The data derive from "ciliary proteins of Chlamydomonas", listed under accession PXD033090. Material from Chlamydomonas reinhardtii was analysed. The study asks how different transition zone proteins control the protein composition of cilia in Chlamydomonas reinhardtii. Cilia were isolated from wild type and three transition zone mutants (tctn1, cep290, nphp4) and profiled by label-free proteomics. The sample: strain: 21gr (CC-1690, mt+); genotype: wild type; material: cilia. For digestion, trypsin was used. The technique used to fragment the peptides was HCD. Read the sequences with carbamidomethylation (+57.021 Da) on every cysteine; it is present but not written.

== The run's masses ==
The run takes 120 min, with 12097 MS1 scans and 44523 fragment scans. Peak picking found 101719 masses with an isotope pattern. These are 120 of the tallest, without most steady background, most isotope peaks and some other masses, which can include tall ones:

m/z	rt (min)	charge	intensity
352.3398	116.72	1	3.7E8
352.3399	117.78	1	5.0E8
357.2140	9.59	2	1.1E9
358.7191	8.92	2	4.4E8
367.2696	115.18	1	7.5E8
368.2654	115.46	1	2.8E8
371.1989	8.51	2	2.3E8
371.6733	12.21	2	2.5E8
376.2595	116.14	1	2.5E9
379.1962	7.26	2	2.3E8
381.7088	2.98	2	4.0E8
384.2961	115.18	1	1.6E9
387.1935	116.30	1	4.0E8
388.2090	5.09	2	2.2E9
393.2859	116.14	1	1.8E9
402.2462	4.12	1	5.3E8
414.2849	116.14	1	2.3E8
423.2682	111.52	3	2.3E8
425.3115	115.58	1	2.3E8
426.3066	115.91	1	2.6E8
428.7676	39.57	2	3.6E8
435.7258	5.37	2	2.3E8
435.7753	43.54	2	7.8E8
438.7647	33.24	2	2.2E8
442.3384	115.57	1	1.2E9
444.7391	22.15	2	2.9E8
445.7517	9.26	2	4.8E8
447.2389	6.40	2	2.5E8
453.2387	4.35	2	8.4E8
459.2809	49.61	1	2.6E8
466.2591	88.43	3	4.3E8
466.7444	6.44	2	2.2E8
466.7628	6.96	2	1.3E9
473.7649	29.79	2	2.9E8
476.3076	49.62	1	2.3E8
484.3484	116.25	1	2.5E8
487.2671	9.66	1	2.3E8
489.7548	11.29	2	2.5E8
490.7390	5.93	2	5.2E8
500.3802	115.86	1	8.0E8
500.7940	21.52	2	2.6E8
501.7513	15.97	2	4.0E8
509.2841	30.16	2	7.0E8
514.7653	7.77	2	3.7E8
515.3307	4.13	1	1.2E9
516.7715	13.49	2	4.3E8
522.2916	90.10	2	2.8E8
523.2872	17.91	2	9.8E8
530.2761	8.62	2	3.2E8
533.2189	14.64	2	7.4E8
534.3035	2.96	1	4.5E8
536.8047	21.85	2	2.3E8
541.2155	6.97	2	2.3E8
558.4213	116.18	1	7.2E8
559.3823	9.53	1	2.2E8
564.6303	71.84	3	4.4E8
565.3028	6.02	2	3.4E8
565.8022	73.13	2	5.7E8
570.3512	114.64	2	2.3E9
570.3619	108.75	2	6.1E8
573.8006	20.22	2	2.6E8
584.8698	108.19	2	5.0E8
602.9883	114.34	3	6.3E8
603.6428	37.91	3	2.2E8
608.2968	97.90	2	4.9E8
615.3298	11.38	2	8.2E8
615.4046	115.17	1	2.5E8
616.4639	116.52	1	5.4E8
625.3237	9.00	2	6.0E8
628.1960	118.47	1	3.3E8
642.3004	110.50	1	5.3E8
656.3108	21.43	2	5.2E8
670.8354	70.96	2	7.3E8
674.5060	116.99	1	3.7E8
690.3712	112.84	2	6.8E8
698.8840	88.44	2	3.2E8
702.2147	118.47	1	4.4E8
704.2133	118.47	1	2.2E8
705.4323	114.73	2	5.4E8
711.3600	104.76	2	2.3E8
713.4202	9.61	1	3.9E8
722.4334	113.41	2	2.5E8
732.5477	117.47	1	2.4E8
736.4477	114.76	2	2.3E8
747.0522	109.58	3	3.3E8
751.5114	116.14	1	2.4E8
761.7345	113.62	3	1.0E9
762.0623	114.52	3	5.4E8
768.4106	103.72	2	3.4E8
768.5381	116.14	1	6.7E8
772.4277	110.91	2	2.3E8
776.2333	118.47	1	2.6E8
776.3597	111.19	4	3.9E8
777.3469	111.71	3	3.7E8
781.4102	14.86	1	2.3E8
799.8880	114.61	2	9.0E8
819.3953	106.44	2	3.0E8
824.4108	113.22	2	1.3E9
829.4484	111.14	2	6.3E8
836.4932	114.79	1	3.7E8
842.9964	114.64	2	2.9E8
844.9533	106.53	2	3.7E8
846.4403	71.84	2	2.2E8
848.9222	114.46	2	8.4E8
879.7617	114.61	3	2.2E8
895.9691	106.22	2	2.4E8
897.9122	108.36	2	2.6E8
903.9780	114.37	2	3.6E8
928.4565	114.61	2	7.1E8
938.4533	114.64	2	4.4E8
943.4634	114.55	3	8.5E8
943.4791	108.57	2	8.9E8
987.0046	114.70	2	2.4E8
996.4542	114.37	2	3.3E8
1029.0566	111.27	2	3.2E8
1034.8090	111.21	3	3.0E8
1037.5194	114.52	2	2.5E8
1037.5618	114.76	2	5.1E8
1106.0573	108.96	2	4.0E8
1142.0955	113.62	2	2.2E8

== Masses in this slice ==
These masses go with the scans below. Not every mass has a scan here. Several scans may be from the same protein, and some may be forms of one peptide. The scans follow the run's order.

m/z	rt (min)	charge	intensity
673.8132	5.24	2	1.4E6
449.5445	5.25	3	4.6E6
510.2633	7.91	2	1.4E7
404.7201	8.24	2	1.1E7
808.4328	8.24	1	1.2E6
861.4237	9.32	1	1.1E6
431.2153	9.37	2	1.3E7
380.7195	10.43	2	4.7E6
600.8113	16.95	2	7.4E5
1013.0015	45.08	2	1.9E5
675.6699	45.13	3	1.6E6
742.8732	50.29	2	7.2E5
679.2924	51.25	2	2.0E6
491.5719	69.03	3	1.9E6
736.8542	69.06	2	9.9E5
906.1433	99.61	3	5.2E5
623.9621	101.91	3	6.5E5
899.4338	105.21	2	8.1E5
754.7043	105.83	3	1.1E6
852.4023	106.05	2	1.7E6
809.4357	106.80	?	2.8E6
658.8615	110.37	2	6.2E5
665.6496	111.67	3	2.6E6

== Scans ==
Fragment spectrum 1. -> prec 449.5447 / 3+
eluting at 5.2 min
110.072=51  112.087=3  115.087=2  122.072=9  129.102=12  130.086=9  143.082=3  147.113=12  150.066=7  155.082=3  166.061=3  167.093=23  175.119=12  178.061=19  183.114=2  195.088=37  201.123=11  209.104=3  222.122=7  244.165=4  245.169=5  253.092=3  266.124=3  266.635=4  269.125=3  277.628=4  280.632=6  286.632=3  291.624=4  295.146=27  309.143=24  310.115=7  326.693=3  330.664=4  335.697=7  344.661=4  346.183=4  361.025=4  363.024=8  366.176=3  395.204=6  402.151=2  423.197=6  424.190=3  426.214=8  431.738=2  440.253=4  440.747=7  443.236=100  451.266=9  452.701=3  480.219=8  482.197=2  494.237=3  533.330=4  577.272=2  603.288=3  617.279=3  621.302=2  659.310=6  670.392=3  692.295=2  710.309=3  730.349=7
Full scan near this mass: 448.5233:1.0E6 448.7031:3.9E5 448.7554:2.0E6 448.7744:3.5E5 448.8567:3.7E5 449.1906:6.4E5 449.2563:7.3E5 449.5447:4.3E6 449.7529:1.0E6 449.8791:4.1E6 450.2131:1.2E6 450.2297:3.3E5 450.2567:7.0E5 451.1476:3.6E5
Best hit: GHDIGHATDPGNR
ID confidence: 99%
Explained peaks: 443.24 (y4); 110.07 (imm(H)); 195.09 (b2); 309.14 (b6^2); 167.09 (a2); 175.12 (y1); 426.21 (y4-17); 480.22 (b5); 222.12 (y4^2); 310.12 (b3); 730.35 (y7); 659.31 (y6); 395.20 (a4); 423.20 (b4); 344.66 (b7^2); 346.18 (y3); 366.18 (int HDI); 155.08 (int PG); 209.10 (int HA); 112.09 (imm(R-17)); 617.28 (b6); 452.70 (b9^2); 269.13 (int PGN); 266.12 (int GHA); 253.09 (int HD)

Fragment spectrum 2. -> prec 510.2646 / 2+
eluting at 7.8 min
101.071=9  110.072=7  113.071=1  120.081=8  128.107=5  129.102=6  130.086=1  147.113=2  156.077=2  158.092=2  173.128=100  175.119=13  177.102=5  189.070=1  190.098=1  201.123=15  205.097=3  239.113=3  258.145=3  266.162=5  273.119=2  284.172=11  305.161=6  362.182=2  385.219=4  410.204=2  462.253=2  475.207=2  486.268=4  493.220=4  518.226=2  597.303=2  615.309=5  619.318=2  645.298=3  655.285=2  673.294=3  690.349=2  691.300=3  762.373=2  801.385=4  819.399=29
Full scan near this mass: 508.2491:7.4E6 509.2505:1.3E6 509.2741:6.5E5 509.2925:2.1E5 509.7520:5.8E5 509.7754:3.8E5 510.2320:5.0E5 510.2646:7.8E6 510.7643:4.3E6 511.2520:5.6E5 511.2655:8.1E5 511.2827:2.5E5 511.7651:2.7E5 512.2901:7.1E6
Best hit: TVGFETTHK
ID confidence: 99%
Explained peaks: 173.13 (a2); 819.40 (y7); 201.12 (b2); 284.17 (y2); 120.08 (imm(F)); 110.07 (imm(H)); 129.10 (y1-18); 266.16 (y2-18); 177.10 (int GF-28); 615.31 (y5); 486.27 (y4); 801.39 (y7-18); 385.22 (y3); 258.15 (b3); 205.10 (int GF); 239.11 (int TH); 410.20 (y7^2); 147.11 (y1); 762.37 (y6); 597.30 (y5-18); 130.09 (y1-17)

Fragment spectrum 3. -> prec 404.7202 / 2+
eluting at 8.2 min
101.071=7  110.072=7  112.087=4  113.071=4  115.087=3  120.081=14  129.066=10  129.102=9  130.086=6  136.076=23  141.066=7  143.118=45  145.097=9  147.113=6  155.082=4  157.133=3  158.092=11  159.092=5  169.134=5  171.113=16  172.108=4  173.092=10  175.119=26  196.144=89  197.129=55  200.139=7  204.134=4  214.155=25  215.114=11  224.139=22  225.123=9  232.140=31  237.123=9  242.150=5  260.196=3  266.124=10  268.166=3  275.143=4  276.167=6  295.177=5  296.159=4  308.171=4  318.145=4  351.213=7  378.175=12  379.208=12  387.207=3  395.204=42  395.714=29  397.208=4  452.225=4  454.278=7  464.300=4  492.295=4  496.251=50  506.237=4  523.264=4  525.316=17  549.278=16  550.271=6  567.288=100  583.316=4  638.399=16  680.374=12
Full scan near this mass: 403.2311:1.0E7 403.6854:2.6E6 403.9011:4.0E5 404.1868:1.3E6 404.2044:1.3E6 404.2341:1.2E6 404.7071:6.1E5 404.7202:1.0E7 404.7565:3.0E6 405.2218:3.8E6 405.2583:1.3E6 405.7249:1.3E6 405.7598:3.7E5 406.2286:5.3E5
Best hit: QLATYGR
ID confidence: 99%
Explained peaks: 567.29 (y5); 496.25 (y4); 395.20 (y3); 232.14 (y2); 395.71 (precursor-18^2); 175.12 (y1); 214.16 (a2); 136.08 (imm(Y)); 224.14 (b2-18); 549.28 (y5-18); 680.37 (y6); 378.18 (y3-17); 158.09 (y1-17); 215.11 (y2-17); 173.09 (int AT); 225.12 (b2-17); 145.10 (int AT-28); 101.07 (a1); 295.18 (b3-18); 242.15 (b2); 275.14 (y5-18^2); 296.16 (b3-17); 155.08 (int AT-18); 112.09 (imm(R-17)); 397.21 (b4-17)

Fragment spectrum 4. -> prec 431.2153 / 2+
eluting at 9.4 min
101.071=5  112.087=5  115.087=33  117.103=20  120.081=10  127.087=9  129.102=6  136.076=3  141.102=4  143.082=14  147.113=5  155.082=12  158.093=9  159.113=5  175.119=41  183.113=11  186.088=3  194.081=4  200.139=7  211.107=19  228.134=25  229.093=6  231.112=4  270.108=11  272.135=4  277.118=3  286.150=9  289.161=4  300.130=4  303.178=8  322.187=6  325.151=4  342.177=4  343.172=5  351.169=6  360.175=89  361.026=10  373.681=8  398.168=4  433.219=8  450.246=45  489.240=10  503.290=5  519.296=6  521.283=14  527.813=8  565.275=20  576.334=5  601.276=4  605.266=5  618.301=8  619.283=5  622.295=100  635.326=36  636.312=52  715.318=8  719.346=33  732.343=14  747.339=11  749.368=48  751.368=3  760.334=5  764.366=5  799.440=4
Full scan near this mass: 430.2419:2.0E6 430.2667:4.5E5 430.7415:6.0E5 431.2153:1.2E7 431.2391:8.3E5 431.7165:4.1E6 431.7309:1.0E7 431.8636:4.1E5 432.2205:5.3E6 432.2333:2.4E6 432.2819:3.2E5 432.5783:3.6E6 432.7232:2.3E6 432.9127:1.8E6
Best hit: AAPGDQFR
ID confidence: 99%
Explained peaks: 622.30 (y5); 360.18 (y6^2); 450.25 (y3); 175.12 (y1); 719.35 (y6); 115.09 (a2); 565.28 (y4); 143.08 (b2); 155.08 (int PG); 270.11 (int PGD); 120.08 (imm(F)); 127.09 (int PG-28); 158.09 (y1-17); 433.22 (y3-17); 322.19 (y2); 351.17 (y6-18^2); 605.27 (y5-17); 101.07 (imm(Q)); 112.09 (imm(R-17)); 398.17 (int PGDQ)
Probably co-isolated: INNAFQR (2+, m/z 431.73): 228.13 (b2); 303.18 (y2); 342.18 (b3); 521.28 (y4); 635.33 (y5); 749.37 (y6)

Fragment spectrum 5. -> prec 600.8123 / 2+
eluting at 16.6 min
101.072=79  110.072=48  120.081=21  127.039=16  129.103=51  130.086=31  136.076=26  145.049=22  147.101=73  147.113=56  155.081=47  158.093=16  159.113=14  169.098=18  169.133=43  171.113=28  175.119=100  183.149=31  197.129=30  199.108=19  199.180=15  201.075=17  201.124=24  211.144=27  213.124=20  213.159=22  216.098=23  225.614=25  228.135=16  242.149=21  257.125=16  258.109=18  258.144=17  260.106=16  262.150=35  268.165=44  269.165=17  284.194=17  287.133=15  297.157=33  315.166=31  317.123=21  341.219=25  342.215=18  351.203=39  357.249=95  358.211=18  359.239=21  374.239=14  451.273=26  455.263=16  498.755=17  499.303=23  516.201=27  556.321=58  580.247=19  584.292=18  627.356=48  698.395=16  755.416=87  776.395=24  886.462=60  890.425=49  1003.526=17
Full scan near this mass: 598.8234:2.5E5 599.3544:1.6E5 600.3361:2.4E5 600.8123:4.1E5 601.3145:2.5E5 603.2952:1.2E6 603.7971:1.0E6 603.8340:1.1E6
Best hit: VSQMGAAGPVAGR
ID confidence: 99%
Explained peaks: 175.12 (y1); 755.42 (y9); 101.07 (imm(Q)); 886.46 (y10); 556.32 (y6); 627.36 (y7); 268.17 (int PVA); 297.16 (b3-18); 315.17 (b3); 499.30 (y5); 169.10 (b2-18); 228.14 (int VAG); 158.09 (y1-17); 698.40 (y8); 257.13 (int GAAG); 260.11 (int MGA); 159.11 (a2)

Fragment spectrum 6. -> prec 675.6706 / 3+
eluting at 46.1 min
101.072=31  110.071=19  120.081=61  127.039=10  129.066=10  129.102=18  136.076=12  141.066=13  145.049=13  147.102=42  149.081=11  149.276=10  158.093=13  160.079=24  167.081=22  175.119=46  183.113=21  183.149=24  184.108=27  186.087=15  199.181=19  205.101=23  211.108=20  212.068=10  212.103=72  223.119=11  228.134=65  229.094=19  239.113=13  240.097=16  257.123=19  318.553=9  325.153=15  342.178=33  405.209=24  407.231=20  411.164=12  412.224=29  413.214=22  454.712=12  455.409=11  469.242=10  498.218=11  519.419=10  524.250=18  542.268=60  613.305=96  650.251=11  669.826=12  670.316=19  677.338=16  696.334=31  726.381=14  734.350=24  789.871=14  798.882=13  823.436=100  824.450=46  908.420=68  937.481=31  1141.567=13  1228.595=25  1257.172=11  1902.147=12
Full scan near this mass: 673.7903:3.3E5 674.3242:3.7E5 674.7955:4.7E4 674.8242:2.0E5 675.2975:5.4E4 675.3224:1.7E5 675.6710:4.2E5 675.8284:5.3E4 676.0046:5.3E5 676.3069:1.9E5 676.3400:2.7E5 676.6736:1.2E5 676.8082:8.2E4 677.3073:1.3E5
Best hit: LNNAQQQSGFNPIAHTER
ID confidence: 99%
Explained peaks: 823.44 (y7); 613.31 (y5); 212.10 (int NP); 228.13 (b2); 120.08 (imm(F)); 542.27 (y4); 175.12 (y1); 342.18 (b3); 101.07 (imm(Q)); 937.48 (y8); 412.22 (y7^2); 184.11 (int NP-28); 1228.60 (y11); 405.21 (y3); 734.35 (y13-17^2); 413.21 (b4); 211.11 (b2-17); 229.09 (int NN); 110.07 (imm(H)); 257.12 (int QQ); 670.32 (y12-17^2); 524.25 (b5-17); 186.09 (int NA); 325.15 (b3-17); 726.38 (y6); 239.11 (int HT); 1141.57 (y10); 158.09 (y1-17); 669.83 (y12-18^2); 469.24 (y8^2)

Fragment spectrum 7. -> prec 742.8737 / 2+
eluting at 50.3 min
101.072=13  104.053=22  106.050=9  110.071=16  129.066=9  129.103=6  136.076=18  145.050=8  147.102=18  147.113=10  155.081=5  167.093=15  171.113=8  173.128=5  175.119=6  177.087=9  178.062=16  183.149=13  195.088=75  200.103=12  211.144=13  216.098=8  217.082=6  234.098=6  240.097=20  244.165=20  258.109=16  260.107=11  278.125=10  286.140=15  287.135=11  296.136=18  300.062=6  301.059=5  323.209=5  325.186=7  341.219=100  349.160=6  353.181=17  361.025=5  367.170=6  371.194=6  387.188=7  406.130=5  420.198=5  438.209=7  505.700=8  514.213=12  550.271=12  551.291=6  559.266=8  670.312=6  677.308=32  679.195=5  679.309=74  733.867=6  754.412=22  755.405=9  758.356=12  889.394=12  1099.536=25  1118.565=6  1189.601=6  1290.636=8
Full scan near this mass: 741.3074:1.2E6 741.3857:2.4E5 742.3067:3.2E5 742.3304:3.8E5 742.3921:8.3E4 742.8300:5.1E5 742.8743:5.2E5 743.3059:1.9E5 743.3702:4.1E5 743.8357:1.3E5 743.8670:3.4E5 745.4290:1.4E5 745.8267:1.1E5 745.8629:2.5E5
Best hit: GHTAALSLYDDPPK
ID confidence: 99%
Explained peaks: 341.22 (y3); 195.09 (b2); 244.17 (y2); 296.14 (b3); 136.08 (imm(Y)); 110.07 (imm(H)); 167.09 (a2); 278.13 (b3-18); 147.11 (y1); 1290.64 (y12); 438.21 (b5); 1118.57 (y10); 551.29 (b6); 1189.60 (y11); 349.16 (b4-18); 129.10 (y1-18); 733.87 (precursor-18^2); 367.17 (b4); 420.20 (b5-18); 323.21 (y3-18)

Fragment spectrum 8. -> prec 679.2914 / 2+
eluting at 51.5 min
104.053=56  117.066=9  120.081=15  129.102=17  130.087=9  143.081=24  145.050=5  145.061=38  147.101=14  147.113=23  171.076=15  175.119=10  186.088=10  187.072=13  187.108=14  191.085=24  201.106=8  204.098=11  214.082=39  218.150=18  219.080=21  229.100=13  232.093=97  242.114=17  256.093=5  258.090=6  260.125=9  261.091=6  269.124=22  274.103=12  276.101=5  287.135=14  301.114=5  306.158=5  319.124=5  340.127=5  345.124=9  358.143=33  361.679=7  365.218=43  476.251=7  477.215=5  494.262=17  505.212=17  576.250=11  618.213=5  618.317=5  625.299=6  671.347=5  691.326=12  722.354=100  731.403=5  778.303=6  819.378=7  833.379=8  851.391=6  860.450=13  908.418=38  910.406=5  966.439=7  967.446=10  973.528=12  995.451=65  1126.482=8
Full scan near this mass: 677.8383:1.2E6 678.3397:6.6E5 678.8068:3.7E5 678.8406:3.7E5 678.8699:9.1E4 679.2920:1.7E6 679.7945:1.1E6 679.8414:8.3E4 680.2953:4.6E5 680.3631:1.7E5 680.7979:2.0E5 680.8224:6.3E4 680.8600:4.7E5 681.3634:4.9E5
Best hit: SGSMSGEPMEFAK
ID confidence: 99%
Explained peaks: 722.35 (y6); 232.09 (b3); 995.45 (y9); 104.05 (imm(M)); 365.22 (y3); 214.08 (b3-18); 908.42 (y8); 145.06 (b2); 358.14 (int EPM); 191.09 (int SM-28); 147.11 (y1); 219.08 (int SM); 218.15 (y2); 505.21 (int PMEF); 129.10 (y1-18); 494.26 (y4); 120.08 (imm(F)); 229.10 (int PM); 187.07 (int GE); 274.10 (int SGE); 576.25 (int PMEFA); 204.10 (a3); 117.07 (a2); 130.09 (y1-17); 345.12 (b4-18); 201.11 (int PM-28); 1126.48 (y10); 833.38 (y7-18); 361.68 (y6^2); 476.25 (y4-18); 261.09 (int ME); 625.30 (y5); 258.09 (int GSM-18); 851.39 (y7); 256.09 (int SGE-18); 618.21 (b7-18); 276.10 (int GSM)

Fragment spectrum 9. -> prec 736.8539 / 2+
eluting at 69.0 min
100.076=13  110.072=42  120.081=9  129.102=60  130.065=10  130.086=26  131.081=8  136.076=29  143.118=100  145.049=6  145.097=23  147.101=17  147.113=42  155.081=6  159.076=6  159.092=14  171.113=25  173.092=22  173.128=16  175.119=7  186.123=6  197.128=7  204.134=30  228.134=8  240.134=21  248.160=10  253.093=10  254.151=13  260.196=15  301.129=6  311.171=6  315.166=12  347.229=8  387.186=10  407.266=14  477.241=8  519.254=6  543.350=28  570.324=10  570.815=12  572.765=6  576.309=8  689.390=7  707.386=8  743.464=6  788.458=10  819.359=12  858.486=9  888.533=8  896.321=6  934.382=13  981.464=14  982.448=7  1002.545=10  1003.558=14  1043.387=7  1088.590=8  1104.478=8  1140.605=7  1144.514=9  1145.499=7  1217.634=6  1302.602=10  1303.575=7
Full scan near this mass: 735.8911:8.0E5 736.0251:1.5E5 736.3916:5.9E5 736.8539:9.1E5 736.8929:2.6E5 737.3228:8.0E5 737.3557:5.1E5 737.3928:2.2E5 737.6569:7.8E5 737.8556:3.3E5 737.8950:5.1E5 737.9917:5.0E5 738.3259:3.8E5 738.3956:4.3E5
Best hit: GIGTYCNHYFLK
ID confidence: 99%
Explained peaks: 143.12 (a2); 129.10 (y1-18); 147.11 (y1); 110.07 (imm(H)); 136.08 (imm(Y)); 130.09 (y1-17); 171.11 (b2); 260.20 (y2); 981.46 (y7); 407.27 (y3); 570.32 (y4); 1302.60 (y10); 1144.51 (y8); 120.08 (imm(F)); 707.39 (y5); 228.13 (b3); 131.08 (int GT-28); 159.08 (int GT); 572.77 (y8^2); 311.17 (b4-18); 301.13 (int HY)

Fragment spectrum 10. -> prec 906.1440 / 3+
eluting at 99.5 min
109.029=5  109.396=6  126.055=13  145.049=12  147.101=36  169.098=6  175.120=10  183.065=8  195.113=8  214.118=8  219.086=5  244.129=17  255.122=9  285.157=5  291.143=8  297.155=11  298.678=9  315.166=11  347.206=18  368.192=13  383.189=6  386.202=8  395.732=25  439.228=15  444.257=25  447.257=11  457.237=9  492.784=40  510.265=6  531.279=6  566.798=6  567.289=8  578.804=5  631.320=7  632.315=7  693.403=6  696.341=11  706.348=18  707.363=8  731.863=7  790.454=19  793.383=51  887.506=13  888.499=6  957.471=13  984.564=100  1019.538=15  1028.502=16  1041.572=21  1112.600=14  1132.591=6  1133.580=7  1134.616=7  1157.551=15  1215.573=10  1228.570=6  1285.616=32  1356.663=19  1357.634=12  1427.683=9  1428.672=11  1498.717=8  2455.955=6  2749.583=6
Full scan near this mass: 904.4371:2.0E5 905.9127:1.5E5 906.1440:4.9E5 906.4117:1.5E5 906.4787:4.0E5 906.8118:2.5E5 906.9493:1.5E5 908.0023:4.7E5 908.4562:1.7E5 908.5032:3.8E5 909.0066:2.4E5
Best hit: GLLQHQQQQAMGAAAAGAPPPPPAGVPR
ID confidence: 90%
Explained peaks: 984.56 (y10); 492.78 (y10^2); 444.26 (y9^2); 395.73 (y8^2); 790.45 (y8); 347.21 (y7^2); 887.51 (y9); 297.16 (int AGAP); 696.34 (b13^2); 175.12 (y1); 298.68 (y6^2); 214.12 (int AAA); 632.32 (b11^2); 731.86 (b14^2); 1132.59 (b10); 566.80 (b10^2); 531.28 (b9^2); 693.40 (y7); 285.16 (int AAAA)

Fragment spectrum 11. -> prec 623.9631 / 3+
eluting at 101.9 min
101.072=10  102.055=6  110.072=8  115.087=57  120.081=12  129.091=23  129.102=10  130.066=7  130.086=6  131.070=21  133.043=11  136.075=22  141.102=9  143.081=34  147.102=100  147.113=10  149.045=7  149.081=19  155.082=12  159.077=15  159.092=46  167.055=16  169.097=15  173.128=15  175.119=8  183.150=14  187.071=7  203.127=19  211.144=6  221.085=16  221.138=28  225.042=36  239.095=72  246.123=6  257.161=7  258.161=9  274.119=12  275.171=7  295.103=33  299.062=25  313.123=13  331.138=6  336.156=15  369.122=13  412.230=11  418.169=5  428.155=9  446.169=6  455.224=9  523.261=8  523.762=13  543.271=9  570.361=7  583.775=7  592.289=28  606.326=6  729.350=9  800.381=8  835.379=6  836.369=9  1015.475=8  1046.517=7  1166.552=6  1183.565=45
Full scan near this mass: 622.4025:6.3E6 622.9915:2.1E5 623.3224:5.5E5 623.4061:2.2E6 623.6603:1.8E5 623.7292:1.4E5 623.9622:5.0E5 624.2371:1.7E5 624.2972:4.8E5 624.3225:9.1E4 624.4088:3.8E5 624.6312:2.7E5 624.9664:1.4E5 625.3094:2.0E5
Best hit: AADGSWVPATNAWMHQK
ID confidence: 99%
Explained peaks: 115.09 (a2); 159.09 (imm(W)); 1183.57 (y10); 143.08 (b2); 592.29 (y10^2); 412.23 (y3); 147.11 (y1); 129.10 (y1-18); 101.07 (imm(Q)); 729.35 (y5); 543.27 (y4); 455.22 (int PATNA); 1015.48 (y8); 110.07 (imm(H)); 800.38 (y6); 583.78 (y10-17^2); 257.16 (y2-18); 275.17 (y2); 1166.55 (y10-17); 130.09 (y1-17); 446.17 (int DGSW); 331.14 (int GSW)

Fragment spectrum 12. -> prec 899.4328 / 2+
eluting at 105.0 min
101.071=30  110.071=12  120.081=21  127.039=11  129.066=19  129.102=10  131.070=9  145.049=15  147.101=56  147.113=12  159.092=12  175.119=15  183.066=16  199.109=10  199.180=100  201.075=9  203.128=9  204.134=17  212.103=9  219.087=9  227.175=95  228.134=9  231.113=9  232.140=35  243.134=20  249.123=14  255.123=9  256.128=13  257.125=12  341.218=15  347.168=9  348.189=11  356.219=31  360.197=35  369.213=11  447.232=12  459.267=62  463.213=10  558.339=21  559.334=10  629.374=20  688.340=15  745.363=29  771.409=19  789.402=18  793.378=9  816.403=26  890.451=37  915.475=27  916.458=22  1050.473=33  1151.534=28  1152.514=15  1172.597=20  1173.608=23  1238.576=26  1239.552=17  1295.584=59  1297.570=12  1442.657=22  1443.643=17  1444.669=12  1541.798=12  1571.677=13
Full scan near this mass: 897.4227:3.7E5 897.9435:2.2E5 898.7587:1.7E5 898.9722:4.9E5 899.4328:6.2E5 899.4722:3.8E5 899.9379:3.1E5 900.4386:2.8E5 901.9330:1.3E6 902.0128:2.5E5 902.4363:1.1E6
Best hit: LLEFGSTCTCAVVQGR
ID confidence: 99%
Explained peaks: 199.18 (a2); 227.18 (b2); 459.27 (y4); 1295.58 (y12); 890.45 (y8); 232.14 (y2); 360.20 (y3); 1050.47 (y9); 356.22 (b3); 101.07 (imm(Q)); 1151.53 (y10); 1238.58 (y11); 1442.66 (y13); 120.08 (imm(F)); 558.34 (y5); 243.13 (int LE); 629.37 (y6); 789.40 (y7); 175.12 (y1); 1571.68 (y14); 228.13 (int VQ)

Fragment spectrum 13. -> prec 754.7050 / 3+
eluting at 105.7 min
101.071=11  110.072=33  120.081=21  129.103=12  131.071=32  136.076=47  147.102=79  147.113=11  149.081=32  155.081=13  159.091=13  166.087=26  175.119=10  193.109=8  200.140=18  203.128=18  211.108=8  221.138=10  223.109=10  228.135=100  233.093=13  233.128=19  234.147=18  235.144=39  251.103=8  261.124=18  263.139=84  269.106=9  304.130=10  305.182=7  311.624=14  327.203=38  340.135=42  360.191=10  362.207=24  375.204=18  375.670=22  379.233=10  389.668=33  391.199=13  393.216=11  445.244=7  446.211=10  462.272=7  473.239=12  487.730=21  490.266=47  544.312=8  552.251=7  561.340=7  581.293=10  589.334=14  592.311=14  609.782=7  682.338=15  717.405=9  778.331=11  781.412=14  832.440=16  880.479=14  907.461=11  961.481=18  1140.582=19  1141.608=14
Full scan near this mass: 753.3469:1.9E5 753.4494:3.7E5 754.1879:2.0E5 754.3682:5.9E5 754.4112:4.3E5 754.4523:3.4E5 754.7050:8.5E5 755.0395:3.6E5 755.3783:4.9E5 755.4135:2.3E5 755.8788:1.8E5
Best hit: HMSEHGVLTEPYVVTFEASK with an M+1 precursor
ID confidence: 99%
Explained peaks: 136.08 (imm(Y)); 340.14 (b6^2); 389.67 (b7^2); 110.07 (imm(H)); 362.21 (int YVV); 487.73 (b9-18^2); 120.08 (imm(F)); 234.15 (y2); 682.34 (y6); 311.62 (b5^2); 781.41 (y7); 880.48 (y8); 129.10 (y1-18); 147.11 (y1); 778.33 (b7); 446.21 (b8^2); 360.19 (int PYV); 581.29 (y5); 269.11 (b2); 552.25 (b10-18^2); 305.18 (y3); 609.78 (b11^2)

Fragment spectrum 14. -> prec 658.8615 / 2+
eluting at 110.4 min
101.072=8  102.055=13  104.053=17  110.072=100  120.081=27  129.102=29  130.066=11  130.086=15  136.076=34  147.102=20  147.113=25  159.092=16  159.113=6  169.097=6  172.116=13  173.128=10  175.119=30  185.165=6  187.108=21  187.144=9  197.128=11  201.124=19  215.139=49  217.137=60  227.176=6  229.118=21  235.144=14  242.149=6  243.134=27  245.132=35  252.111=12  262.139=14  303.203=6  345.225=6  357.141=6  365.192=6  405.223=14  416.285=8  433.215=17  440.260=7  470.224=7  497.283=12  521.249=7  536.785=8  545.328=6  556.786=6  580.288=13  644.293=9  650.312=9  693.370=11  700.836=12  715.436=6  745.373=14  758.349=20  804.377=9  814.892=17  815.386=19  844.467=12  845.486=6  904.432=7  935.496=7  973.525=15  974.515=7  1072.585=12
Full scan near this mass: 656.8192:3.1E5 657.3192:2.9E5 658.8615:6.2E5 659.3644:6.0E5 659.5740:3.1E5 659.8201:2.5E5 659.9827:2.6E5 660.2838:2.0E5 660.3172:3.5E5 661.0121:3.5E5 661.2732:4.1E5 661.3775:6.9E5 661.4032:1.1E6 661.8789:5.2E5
Best hit: MLVEEAVELGVK
ID confidence: 99%
Explained peaks: 217.14 (a2); 245.13 (b2); 129.10 (y1-18); 147.11 (y1); 104.05 (imm(M)); 973.53 (y9); 130.09 (y1-17); 102.06 (imm(E)); 844.47 (y8); 1072.59 (y10); 416.29 (y4); 303.20 (y3); 715.44 (y7); 545.33 (y5)

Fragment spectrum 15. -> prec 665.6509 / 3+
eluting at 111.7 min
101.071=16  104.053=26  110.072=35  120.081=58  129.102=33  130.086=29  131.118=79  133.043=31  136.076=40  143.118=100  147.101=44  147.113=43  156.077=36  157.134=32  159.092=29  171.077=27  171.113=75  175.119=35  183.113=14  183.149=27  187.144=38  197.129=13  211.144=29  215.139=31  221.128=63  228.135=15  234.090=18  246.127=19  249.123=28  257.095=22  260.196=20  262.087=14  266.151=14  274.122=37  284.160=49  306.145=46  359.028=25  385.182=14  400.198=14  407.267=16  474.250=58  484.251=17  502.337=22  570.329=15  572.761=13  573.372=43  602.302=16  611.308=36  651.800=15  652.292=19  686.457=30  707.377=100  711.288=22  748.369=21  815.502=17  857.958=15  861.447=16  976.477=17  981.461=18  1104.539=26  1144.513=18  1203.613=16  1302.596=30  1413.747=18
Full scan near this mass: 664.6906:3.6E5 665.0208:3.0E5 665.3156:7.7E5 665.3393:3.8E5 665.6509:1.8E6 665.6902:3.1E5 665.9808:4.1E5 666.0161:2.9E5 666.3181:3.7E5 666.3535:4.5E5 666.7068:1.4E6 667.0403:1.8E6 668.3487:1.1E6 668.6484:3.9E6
Best hit: ICTFGIGTYCNHYFLK with an M+1 precursor
ID confidence: 99%
Explained peaks: 120.08 (imm(F)); 306.15 (int TFG); 147.11 (y1); 136.08 (imm(Y)); 274.12 (b2); 110.07 (imm(H)); 129.10 (y1-18); 133.04 (imm(C(cam))); 1302.60 (y10); 130.09 (y1-17); 260.20 (y2); 246.13 (a2); 1144.51 (y8); 981.46 (y7); 407.27 (y3); 228.14 (int GIG); 651.80 (y10^2); 570.33 (y4); 572.76 (y8^2)

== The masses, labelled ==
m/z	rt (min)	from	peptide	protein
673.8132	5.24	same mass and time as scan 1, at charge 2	GHDIGHATDPGNR	PPM-type phosphatase domain-containing protein (A0A2K3DYR9)
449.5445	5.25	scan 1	GHDIGHATDPGNR	PPM-type phosphatase domain-containing protein (A0A2K3DYR9)
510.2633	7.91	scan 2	TVGFETTHK	VWFA domain-containing protein (A0A2K3DGS4)
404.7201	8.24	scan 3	QLATYGR	VWFA domain-containing protein (A0A2K3DGS4)
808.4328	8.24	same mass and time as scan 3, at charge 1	QLATYGR	VWFA domain-containing protein (A0A2K3DGS4)
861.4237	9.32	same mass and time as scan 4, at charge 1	AAPGDQFR	VWFA domain-containing protein (A0A2K3DGS4)
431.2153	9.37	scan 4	AAPGDQFR	VWFA domain-containing protein (A0A2K3DGS4)
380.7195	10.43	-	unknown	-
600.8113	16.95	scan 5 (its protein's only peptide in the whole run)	VSQMGAAGPVAGR	Uncharacterized protein (A0A2K3CTD3) (rests on one peptide)
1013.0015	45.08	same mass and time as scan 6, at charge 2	LNNAQQQSGFNPIAHTER	Uncharacterized protein (A8J870)
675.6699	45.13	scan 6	LNNAQQQSGFNPIAHTER	Uncharacterized protein (A8J870)
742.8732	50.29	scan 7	GHTAALSLYDDPPK	PPM-type phosphatase domain-containing protein (A0A2K3DYR9)
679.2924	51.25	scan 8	SGSMSGEPMEFAK	VWFA domain-containing protein (A0A2K3DGS4)
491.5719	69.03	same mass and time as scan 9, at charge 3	GIGTYCNHYFLK	VWFA domain-containing protein (A0A2K3DGS4)
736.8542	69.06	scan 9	GIGTYCNHYFLK	VWFA domain-containing protein (A0A2K3DGS4)
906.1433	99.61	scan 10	GLLQHQQQQAMGAAAAGAPPPPPAGVPR	VWFA domain-containing protein (A0A2K3DGS4)
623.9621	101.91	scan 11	AADGSWVPATNAWMHQK	Uncharacterized protein (A8J870)
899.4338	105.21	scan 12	LLEFGSTCTCAVVQGR	PPM-type phosphatase domain-containing protein (A0A2K3DYR9)
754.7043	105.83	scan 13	HMSEHGVLTEPYVVTFEASK with an M+1 precursor	PPM-type phosphatase domain-containing protein (A0A2K3DYR9)
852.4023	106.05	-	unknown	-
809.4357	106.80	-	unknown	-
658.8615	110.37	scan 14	MLVEEAVELGVK	PPM-type phosphatase domain-containing protein (A0A2K3DYR9)
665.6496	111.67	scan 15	ICTFGIGTYCNHYFLK with an M+1 precursor	VWFA domain-containing protein (A0A2K3DGS4)

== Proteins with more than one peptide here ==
- Scans 1, 7, 12, 13 and 14: 5 peptides of PPM-type phosphatase domain-containing protein (CHLRE_03g198000v5, A0A2K3DYR9). These scans cover residues 2-14, 97-110, 144-159, 243-262 and 303-314 of its 331 residues.
- Scans 2, 3, 4, 8, 9, 10 and 15: 7 peptides of VWFA domain-containing protein (CHLRE_08g364300v5, A0A2K3DGS4). These scans cover residues 175-182, 333-345, 461-511 and 655-663 of its 770 residues.
- Scans 6 and 11: 2 peptides of Uncharacterized protein (CHLRE_05g239200v5, A8J870). These scans cover residues 76-110 of its 168 residues.